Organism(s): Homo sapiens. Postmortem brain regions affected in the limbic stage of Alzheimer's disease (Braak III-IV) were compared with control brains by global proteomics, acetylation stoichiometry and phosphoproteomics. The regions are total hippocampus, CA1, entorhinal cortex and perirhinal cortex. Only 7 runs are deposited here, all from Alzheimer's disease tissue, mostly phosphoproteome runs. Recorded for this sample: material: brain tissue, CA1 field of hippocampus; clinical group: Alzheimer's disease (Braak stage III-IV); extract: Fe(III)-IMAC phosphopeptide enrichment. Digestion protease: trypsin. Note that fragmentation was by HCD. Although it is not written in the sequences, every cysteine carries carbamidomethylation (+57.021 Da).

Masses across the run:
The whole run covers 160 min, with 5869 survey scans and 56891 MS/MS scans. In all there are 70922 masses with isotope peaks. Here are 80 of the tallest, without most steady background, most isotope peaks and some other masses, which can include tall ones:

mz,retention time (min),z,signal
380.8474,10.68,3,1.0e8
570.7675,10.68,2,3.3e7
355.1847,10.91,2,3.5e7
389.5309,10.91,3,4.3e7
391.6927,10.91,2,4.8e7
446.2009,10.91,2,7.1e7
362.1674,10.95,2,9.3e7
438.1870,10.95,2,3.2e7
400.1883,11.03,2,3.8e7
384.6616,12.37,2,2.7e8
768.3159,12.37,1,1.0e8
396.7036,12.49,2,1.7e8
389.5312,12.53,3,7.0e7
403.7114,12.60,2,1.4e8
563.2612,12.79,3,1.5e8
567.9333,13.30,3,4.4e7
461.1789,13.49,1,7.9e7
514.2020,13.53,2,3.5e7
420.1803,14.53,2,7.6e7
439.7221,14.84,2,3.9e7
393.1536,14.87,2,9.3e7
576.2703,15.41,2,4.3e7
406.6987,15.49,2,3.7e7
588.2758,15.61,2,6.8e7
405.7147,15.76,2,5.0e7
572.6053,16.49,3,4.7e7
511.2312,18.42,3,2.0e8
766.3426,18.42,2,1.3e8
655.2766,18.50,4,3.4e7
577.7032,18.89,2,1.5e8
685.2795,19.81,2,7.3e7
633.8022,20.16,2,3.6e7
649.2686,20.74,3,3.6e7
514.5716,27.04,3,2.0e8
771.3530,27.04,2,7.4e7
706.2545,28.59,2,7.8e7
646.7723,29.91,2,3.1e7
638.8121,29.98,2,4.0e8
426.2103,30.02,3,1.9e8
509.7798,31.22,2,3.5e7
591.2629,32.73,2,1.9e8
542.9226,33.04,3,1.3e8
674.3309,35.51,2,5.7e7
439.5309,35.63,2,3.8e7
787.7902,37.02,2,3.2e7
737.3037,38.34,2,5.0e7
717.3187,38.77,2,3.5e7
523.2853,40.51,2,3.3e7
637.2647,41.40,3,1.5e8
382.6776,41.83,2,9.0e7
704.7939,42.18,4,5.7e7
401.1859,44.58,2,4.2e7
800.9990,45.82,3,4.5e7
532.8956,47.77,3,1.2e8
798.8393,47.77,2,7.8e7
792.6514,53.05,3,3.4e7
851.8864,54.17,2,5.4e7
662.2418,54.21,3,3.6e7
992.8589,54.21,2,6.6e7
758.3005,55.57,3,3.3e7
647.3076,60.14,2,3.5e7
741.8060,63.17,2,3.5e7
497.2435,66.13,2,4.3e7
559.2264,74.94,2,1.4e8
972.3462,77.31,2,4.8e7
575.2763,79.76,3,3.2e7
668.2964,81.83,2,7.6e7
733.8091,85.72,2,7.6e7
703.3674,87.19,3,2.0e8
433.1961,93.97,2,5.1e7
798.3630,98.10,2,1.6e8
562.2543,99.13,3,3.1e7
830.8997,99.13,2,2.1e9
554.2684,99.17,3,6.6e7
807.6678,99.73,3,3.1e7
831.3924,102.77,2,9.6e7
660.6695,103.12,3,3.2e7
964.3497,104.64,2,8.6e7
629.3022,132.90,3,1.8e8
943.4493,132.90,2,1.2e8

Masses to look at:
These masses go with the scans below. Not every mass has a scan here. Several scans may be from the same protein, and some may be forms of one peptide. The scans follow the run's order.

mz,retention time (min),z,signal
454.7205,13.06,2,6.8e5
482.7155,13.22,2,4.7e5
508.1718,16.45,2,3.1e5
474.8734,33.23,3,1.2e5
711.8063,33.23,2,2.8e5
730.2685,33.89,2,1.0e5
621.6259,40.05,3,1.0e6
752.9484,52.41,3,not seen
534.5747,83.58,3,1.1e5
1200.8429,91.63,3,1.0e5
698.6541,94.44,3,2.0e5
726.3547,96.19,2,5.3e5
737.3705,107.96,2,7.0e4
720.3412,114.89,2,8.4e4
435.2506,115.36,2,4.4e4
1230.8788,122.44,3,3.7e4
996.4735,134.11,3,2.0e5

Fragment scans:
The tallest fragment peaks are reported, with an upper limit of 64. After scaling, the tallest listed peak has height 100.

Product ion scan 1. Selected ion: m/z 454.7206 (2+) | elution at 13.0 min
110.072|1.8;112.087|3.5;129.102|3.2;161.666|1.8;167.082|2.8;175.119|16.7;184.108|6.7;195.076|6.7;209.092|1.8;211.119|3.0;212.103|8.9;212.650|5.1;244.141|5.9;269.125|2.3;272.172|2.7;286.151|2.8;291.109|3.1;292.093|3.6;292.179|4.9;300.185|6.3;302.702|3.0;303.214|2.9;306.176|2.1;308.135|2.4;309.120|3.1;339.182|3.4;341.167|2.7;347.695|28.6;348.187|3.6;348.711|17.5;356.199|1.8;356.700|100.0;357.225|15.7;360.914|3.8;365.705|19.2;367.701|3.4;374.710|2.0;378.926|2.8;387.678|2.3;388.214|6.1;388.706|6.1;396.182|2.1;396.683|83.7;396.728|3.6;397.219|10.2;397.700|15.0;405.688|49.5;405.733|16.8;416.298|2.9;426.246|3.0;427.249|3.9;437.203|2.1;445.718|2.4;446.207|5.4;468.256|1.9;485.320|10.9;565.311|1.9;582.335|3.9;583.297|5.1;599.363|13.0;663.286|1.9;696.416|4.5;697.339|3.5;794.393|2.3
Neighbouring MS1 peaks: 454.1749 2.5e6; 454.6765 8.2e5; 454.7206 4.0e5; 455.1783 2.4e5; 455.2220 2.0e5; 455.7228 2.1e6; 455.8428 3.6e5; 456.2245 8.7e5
Interpreted peaks: {"imm. R-NH3": 112.087, "y1": 175.119, "a2": 184.108, "b2-NH3": 195.076, "b2": 212.103, "y5-H3PO4²⁺": 300.185, "y2": 303.214, "b3-H2O": 308.135, "b3-NH3": 309.120, "y6-H3PO4²⁺": 348.711, "y6²⁺": 397.700, "prec-H3PO4²⁺": 405.733, "y3": 416.298, "prec-H2O²⁺": 445.718, "prec-NH3²⁺": 446.207, "y4-H3PO4": 485.320, "y4": 583.297, "y5-H3PO4": 599.363, "y6-H3PO4": 696.416, "y5": 697.339, "y6": 794.393}
Interpretation: NPNS(+79.97)LKR 99%
Source protein: Ephrin type-A receptor 4 (EPHA4, P54764)

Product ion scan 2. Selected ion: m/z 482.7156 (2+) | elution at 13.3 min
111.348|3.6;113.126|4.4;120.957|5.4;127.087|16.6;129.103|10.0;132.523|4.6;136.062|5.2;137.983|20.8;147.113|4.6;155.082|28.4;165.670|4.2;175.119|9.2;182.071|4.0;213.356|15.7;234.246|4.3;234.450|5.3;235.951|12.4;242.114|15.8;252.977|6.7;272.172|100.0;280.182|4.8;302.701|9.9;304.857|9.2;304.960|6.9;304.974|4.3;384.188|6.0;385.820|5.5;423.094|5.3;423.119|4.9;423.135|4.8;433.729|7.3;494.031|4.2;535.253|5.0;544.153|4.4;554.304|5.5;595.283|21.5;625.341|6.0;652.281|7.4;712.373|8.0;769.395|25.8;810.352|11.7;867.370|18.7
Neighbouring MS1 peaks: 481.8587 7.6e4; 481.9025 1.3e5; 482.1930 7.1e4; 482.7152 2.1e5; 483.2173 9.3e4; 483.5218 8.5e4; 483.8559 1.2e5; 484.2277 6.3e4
Interpreted peaks: {"a2": 127.087, "b2": 155.082, "y1": 175.119, "b3": 242.114, "y2": 272.172, "b5": 384.188, "prec-H3PO4²⁺": 433.729, "y5-H3PO4": 554.304, "b7-H3PO4": 595.283, "y6-H3PO4": 625.341, "y5": 652.281, "y7-H3PO4": 712.373, "y8-H3PO4": 769.395, "y7": 810.352, "y8": 867.370}
Interpretation: PGSAAQT(+79.97)PR 99%
Source protein: Isoform LCRMP-1 of Dihydropyrimidinase-related protein 1 (CRMP1, Q14194-2)

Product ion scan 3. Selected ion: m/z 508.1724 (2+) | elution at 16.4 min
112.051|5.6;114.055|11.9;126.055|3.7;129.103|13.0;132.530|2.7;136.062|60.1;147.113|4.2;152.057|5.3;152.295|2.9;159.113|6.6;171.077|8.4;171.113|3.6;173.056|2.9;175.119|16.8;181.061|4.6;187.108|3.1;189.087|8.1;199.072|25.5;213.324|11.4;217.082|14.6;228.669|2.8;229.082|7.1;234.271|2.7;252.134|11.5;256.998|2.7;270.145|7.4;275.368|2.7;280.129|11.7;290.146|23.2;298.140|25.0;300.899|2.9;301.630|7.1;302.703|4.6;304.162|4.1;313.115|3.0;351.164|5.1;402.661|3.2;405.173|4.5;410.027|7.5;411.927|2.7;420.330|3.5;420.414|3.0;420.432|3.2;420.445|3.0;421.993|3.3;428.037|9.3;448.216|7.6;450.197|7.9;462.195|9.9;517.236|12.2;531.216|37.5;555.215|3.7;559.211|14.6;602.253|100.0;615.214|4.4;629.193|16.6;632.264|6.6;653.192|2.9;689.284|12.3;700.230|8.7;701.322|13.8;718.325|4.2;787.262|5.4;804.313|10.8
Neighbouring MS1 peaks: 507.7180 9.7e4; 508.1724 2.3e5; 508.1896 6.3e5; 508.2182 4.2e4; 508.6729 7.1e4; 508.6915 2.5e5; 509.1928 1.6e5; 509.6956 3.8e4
Interpreted peaks: {"b1": 114.055, "y1": 175.119, "b2": 229.082, "y2": 304.162, "y8-H3PO4²⁺": 402.661, "y4": 448.216, "y5-H3PO4": 517.236, "y5": 615.214, "y6-H3PO4": 632.264, "y7-H3PO4": 689.284, "y7": 787.262, "y8-H3PO4": 804.313}
Interpretation: (+42.01)-ADGDS(+79.97)GSER 95%
Source protein: Transcriptional regulator protein Pur-beta (PURB, Q96QR8)

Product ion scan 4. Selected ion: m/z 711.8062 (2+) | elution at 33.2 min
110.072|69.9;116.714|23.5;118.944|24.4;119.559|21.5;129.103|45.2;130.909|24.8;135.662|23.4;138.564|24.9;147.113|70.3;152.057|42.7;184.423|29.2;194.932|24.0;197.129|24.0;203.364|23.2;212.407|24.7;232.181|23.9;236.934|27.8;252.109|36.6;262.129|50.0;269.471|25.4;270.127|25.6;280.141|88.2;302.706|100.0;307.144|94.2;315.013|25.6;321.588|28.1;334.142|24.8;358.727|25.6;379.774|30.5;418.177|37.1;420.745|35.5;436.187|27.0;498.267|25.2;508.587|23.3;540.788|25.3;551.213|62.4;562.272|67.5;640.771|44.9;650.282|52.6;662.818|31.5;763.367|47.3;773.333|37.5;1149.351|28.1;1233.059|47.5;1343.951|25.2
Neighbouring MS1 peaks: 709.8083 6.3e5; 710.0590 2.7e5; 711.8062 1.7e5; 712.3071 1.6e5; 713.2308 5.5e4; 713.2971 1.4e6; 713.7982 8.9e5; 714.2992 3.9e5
Interpreted peaks: {"imm. H": 110.072, "y1-H2O": 129.103, "y1": 147.113, "int. HN": 252.109, "b3-H2O": 262.129, "b3": 280.141, "y2": 307.144, "y3-H2O": 418.177, "y3": 436.187, "y4": 551.213, "b6-H3PO4": 562.272, "y10²⁺": 640.771, "y5": 650.282, "prec-H3PO4²⁺": 662.818, "y6": 763.367, "b7": 773.333}
Interpretation: AAHNS(+79.97)VIVDECK 99%
Source protein: Excitatory amino acid transporter 2 (SLC1A2, P43004)

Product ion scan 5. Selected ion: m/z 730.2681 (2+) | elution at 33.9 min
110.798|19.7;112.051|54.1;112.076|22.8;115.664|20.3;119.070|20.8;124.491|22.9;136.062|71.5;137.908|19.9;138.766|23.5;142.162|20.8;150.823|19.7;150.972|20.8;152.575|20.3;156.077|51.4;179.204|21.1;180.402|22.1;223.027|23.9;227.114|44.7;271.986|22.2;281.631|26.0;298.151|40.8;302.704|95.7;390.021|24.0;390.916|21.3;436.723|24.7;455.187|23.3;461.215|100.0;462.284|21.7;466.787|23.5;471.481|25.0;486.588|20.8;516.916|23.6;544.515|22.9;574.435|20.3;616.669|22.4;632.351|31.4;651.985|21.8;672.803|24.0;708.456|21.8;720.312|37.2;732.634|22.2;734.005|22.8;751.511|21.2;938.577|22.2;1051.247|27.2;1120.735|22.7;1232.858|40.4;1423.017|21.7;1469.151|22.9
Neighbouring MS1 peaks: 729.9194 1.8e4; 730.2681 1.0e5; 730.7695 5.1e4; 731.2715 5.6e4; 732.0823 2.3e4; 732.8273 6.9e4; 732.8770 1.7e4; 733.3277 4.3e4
Interpreted peaks: {"y1": 156.077, "y2": 227.114, "y3": 298.151, "y4": 461.215, "y6": 720.312}
Interpretation: ESNS(+79.97)NQCVYAAH 75%; or ES(+79.97)NSNQCVYAAH 15%
The site of the modification is ambiguous.
Source protein: Excitatory amino acid transporter 2 (SLC1A2, P43004)

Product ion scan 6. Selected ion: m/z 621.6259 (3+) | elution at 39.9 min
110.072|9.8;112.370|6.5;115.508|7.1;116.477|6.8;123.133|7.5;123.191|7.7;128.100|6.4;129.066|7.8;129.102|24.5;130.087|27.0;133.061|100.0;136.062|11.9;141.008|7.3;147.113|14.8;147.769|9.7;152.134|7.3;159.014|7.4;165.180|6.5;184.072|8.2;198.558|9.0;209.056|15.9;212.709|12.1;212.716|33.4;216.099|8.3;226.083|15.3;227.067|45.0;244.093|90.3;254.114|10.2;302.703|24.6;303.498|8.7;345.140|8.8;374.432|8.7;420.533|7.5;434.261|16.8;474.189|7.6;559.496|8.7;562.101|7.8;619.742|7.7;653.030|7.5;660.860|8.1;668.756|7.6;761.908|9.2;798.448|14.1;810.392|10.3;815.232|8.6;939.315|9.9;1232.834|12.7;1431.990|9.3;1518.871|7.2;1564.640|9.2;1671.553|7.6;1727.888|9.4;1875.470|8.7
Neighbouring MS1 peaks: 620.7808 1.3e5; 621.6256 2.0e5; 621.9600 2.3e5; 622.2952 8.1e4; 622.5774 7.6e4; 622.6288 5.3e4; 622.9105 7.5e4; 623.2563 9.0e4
Interpreted peaks: {"imm. H": 110.072, "y1-H2O": 129.102, "y1-NH3": 130.087, "y1": 147.113, "a2": 216.099, "b2-H2O": 226.083, "b2-NH3": 227.067, "b2": 244.093, "b3": 345.140, "y4": 434.261, "y7": 798.448, "y14²⁺": 810.392}
Interpretation: DQTTS(+79.97)TTHINHISTVK 30%; or DQTTSTT(+79.97)HINHISTVK 20%; or DQTT(+79.97)STTHINHISTVK 20%; or DQTTST(+79.97)THINHISTVK 15%
The site of the modification is ambiguous.
Source protein: Protein FAM171B (FAM171B, Q6P995)

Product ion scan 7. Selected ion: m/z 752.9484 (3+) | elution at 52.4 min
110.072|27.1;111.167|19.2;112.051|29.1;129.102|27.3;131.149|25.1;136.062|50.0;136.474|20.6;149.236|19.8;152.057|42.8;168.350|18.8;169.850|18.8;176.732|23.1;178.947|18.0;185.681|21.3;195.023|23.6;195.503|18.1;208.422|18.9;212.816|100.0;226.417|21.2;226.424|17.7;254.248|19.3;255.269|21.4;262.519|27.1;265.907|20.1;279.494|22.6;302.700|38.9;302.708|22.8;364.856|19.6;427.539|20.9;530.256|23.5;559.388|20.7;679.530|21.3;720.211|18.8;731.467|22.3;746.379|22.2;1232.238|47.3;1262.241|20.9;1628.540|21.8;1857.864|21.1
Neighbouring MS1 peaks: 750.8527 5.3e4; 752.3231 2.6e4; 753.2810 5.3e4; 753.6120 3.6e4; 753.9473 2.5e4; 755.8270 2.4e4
Interpreted peaks: none made
Interpretation: no confident match

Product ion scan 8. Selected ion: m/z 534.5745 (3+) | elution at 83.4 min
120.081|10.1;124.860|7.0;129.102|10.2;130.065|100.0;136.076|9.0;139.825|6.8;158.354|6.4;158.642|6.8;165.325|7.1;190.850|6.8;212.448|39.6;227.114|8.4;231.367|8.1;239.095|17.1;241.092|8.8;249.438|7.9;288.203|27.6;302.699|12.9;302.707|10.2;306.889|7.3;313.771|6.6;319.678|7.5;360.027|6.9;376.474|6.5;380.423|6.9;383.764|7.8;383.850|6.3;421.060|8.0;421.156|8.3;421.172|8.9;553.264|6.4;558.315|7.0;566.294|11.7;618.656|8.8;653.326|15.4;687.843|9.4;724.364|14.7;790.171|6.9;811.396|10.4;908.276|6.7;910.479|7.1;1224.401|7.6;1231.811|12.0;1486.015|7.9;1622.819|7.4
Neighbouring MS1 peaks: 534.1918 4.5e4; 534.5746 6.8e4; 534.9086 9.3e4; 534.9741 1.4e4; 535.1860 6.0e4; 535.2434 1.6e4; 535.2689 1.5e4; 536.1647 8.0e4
Interpreted peaks: {"imm. Y": 136.076, "b2-NH3": 227.114, "y2": 288.203, "y4": 566.294, "y5": 653.326, "y6": 724.364, "y7": 811.396}
Interpretation: SRPWS(+79.97)PSASYDLR 85%; or other 15%
Source protein: Anion exchange protein 3 (SLC4A3, P48751)

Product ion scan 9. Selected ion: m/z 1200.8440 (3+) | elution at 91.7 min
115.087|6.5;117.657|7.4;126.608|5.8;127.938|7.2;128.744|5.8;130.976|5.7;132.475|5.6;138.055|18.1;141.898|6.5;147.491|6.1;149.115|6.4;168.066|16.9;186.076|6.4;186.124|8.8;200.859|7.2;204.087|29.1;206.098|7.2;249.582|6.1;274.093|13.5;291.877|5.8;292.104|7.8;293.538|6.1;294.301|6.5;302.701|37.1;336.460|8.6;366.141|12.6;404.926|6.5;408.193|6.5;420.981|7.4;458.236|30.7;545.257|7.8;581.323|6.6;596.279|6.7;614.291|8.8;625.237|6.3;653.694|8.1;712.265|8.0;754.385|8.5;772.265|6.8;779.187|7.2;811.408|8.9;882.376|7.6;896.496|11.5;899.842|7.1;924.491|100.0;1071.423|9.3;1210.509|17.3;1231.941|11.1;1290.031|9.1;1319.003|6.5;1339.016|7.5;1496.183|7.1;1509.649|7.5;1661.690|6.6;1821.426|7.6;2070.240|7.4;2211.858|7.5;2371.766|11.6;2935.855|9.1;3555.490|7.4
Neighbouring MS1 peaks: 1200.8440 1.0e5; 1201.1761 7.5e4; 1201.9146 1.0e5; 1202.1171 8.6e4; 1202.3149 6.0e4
Interpreted peaks: {"y4": 458.236, "y6-H3PO4": 614.291, "y5": 625.237, "y6": 712.265, "b8": 754.385, "b9": 811.408, "y8": 882.376, "a10": 896.496, "b10": 924.491, "y12": 1210.509}
Interpretation: SAGRPDAVGLPGPGGSEDTASDVS(+79.97)EPSGSAVSS(+79.97)PGER via the M+1 peak 25%; or SAGRPDAVGLPGPGGSEDTAS(+79.97)DVSEPSGSAVSS(+79.97)PGER via the M+1 peak 10%; or SAGRPDAVGLPGPGGS(+79.97)EDTASDVSEPSGSAVSS(+79.97)PGER via the M+1 peak 10%; or SAGRPDAVGLPGPGGSEDT(+79.97)ASDVSEPSGSAVSS(+79.97)PGER via the M+1 peak 5%; or other 50%
The site of the modification is ambiguous.
Source protein: Isoform LCRMP-1 of Dihydropyrimidinase-related protein 1 (CRMP1, Q14194-2), if the peptide is right

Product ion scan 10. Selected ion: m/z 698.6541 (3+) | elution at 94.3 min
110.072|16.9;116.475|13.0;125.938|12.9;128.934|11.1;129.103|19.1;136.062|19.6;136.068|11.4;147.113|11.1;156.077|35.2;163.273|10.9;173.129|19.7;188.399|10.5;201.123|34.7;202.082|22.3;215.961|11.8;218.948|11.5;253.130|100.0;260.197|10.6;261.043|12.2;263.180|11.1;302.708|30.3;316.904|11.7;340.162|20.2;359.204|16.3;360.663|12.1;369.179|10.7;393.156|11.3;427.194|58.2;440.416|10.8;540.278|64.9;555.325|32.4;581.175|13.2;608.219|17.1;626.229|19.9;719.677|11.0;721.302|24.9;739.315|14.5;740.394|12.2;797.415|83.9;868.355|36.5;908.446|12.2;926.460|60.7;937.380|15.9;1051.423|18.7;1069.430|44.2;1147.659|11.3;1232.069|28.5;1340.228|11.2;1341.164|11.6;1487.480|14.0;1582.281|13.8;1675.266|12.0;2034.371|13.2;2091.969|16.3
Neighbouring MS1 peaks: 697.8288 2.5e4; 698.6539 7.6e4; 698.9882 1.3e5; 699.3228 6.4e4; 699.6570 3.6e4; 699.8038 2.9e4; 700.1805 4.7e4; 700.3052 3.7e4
Interpreted peaks: {"imm. H": 110.072, "y1": 156.077, "int. SL-CO": 173.129, "int. SL": 201.123, "int. SN": 202.082, "y2": 253.130, "y3": 340.162, "y4": 427.194, "y5": 540.278, "b6-H2O": 608.219, "b6": 626.229, "b14²⁺": 721.302, "b7": 739.315, "y7": 740.394, "y8": 797.415, "b8": 868.355, "y9-H2O": 908.446, "y9": 926.460, "b9-H2O": 937.380, "b10-H2O": 1051.423, "b10": 1069.430}
Interpretation: RSS(+79.97)AGSLESNVEGSIISSPH 50%; or RS(+79.97)SAGSLESNVEGSIISSPH 45%
The site of the modification is ambiguous.
Source protein: Isoform 3 of IQ motif and SEC7 domain-containing protein 1 (IQSEC1, Q6DN90-3)

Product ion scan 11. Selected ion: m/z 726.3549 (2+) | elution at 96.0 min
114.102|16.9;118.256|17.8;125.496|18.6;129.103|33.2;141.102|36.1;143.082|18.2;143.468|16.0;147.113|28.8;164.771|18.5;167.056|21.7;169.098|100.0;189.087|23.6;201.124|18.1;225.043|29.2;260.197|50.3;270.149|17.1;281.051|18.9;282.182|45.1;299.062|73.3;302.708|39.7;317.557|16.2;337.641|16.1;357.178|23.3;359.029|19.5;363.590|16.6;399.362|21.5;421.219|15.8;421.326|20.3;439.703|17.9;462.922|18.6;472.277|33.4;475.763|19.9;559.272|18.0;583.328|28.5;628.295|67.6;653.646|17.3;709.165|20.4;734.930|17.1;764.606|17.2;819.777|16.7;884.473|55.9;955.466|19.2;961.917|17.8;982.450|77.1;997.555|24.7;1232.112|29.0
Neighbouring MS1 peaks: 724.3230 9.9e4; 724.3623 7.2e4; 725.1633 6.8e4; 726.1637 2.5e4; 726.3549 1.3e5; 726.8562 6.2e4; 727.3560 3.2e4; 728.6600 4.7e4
Interpreted peaks: {"y1-H2O": 129.103, "y1": 147.113, "b2": 189.087, "y2": 260.197, "int. PAI": 282.182, "b4": 357.178, "y4": 472.277, "y11-H3PO4²⁺": 583.328, "y8-H3PO4": 884.473, "y8": 982.450, "y9-H3PO4": 997.555}
Interpretation: STPAITLES(+79.97)PDIK 90%; or STPAIT(+79.97)LESPDIK 5%
The site of the modification is ambiguous.
Source protein: NADH-cytochrome b5 reductase 3 (CYB5R3, P00387)

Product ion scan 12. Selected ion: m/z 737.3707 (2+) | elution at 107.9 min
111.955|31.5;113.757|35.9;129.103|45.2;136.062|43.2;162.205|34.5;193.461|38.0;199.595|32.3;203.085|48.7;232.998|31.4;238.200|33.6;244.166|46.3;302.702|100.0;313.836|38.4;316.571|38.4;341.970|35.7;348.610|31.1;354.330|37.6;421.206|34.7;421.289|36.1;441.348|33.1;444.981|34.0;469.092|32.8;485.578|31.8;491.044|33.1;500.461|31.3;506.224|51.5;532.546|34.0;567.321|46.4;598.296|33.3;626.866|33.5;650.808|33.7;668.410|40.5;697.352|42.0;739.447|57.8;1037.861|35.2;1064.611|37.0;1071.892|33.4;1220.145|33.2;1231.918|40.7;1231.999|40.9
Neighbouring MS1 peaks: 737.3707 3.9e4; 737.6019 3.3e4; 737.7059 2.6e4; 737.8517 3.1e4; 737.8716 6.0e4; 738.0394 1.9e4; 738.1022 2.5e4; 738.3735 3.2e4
Interpreted peaks: {"y1-H2O": 129.103, "y11-H3PO4²⁺": 567.321, "y6": 668.410, "y7": 739.447, "y10": 1064.611}
Interpretation: ELS(+79.97)PDIAHLASLK 90%
Source protein: Leucine-rich repeat-containing protein 47 (LRRC47, Q8N1G4)

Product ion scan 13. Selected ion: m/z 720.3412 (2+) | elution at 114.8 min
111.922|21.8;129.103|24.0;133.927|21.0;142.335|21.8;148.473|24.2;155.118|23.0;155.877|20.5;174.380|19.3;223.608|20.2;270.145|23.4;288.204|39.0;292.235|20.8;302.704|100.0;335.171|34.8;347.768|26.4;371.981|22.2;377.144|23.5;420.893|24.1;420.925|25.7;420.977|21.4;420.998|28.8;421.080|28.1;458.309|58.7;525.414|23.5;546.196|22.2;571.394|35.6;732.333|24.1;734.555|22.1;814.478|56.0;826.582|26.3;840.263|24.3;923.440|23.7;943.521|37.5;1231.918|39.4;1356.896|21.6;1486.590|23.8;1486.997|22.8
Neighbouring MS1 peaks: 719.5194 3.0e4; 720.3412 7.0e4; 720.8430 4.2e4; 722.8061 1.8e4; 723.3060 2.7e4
Interpreted peaks: {"y2": 288.204, "y4": 458.309, "y5": 571.394, "y7": 814.478, "y8": 943.521}
Interpretation: ES(+79.97)SIENEIAVLR 50%; or ESS(+79.97)IENEIAVLR 35%
The site of the modification is ambiguous.
Source protein: Calcium/calmodulin-dependent protein kinase type 1D (CAMK1D, Q8IU85)

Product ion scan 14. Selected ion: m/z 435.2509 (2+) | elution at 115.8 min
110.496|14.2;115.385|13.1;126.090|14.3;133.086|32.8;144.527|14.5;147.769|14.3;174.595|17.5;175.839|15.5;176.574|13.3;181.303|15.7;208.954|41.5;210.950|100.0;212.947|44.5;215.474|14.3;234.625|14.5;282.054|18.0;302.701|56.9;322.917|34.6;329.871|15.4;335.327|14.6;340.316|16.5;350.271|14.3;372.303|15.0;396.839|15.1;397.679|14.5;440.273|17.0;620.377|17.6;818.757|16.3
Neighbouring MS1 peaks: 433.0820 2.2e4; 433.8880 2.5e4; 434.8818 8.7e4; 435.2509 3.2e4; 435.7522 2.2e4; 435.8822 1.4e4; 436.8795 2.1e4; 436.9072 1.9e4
Interpreted peaks: none made
Interpretation: unidentified

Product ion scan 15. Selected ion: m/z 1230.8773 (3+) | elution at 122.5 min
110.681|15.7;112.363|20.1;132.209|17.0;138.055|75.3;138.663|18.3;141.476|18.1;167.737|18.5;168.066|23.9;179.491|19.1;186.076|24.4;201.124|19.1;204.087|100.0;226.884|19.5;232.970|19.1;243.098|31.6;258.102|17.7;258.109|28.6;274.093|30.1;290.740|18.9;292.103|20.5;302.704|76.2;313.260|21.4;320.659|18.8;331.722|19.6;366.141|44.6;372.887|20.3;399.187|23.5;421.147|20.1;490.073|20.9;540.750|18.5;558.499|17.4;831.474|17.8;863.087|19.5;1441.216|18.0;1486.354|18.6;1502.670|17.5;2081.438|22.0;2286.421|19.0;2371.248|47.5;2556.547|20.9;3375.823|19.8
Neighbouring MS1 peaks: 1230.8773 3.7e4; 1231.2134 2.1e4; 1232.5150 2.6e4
Interpreted peaks: none made
Interpretation: no confident match

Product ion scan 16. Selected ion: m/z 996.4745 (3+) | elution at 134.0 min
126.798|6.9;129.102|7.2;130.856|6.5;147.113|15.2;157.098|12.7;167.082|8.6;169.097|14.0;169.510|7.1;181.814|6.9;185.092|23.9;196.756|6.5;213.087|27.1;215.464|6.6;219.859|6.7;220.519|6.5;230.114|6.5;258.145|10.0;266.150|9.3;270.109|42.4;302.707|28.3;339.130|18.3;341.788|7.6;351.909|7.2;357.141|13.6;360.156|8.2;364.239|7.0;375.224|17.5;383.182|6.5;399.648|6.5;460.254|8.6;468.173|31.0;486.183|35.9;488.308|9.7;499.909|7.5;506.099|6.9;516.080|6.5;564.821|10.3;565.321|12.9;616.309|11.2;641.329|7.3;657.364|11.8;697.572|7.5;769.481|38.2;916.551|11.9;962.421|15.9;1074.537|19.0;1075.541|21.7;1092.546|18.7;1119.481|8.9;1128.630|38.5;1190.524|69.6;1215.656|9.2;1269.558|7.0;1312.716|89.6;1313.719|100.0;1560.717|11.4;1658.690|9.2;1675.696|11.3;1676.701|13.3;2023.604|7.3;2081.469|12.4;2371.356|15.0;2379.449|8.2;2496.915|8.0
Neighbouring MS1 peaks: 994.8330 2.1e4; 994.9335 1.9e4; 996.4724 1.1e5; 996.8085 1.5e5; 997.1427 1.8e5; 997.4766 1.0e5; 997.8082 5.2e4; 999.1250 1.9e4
Interpreted peaks: {"y1-H2O": 129.102, "y1": 147.113, "b2": 169.097, "y2-H2O": 258.145, "b3": 266.150, "int. PDG": 270.109, "int. PDGS": 357.141, "int. PDF": 360.156, "y3": 375.224, "b5": 460.254, "int. PDGSE": 486.183, "y4": 488.308, "y10²⁺": 564.821, "y10²⁺ iso1": 565.321, "b7-H3PO4": 616.309, "int. PDFPAL": 641.329, "y7": 769.481, "y8": 916.551, "b13-H3PO4": 1092.546, "b12": 1119.481, "y10": 1128.630, "b13": 1190.524, "y11": 1215.656, "b14-H2O": 1269.558, "y12": 1312.716, "y12 iso1": 1313.719, "b18": 1675.696, "b18 iso1": 1676.701}
Interpretation: APPPPSS(+79.97)PPPGGAPDGSEPSPDFPALLVEK 70%; or APPPPS(+79.97)SPPPGGAPDGSEPSPDFPALLVEK 15%
The site of the modification is ambiguous.
Source protein: Phosphatidylinositol 3-kinase regulatory subunit beta (PIK3R2, O00459)

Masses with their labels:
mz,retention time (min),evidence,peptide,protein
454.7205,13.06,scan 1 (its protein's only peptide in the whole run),NPNS(+79.97)LKR,EPHA4 (rests on one peptide)
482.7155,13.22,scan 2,PGSAAQT(+79.97)PR,CRMP1
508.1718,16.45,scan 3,(+42.01)-ADGDS(+79.97)GSER,PURB
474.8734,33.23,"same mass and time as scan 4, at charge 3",AAHNS(+79.97)VIVDECK,SLC1A2
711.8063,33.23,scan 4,AAHNS(+79.97)VIVDECK,SLC1A2
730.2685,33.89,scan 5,ESNS(+79.97)NQCVYAAH (site uncertain),SLC1A2
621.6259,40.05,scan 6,DQTTS(+79.97)TTHINHISTVK (site uncertain),FAM171B
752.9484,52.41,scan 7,unlabelled,-
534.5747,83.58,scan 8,SRPWS(+79.97)PSASYDLR,SLC4A3
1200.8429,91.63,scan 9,SAGRPDAVGLPGPGGSEDTASDVS(+79.97)EPSGSAVSS(+79.97)PGER via the M+1 peak (only a guess),"CRMP1, if the peptide is right"
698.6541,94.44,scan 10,RSS(+79.97)AGSLESNVEGSIISSPH (site uncertain),IQSEC1
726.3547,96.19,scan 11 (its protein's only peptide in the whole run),STPAITLES(+79.97)PDIK (site uncertain),CYB5R3 (rests on one peptide)
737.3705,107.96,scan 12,ELS(+79.97)PDIAHLASLK,LRRC47
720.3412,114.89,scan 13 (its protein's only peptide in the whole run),ES(+79.97)SIENEIAVLR (site uncertain),CAMK1D (rests on one peptide)
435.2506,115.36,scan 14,unlabelled,-
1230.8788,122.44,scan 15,unlabelled,-
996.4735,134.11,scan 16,APPPPSS(+79.97)PPPGGAPDGSEPSPDFPALLVEK (site uncertain),PIK3R2

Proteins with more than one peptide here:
- Scans 4 and 5: 2 peptides of Excitatory amino acid transporter 2 (SLC1A2, P43004). These scans cover residues 531-551 of its 574 residues.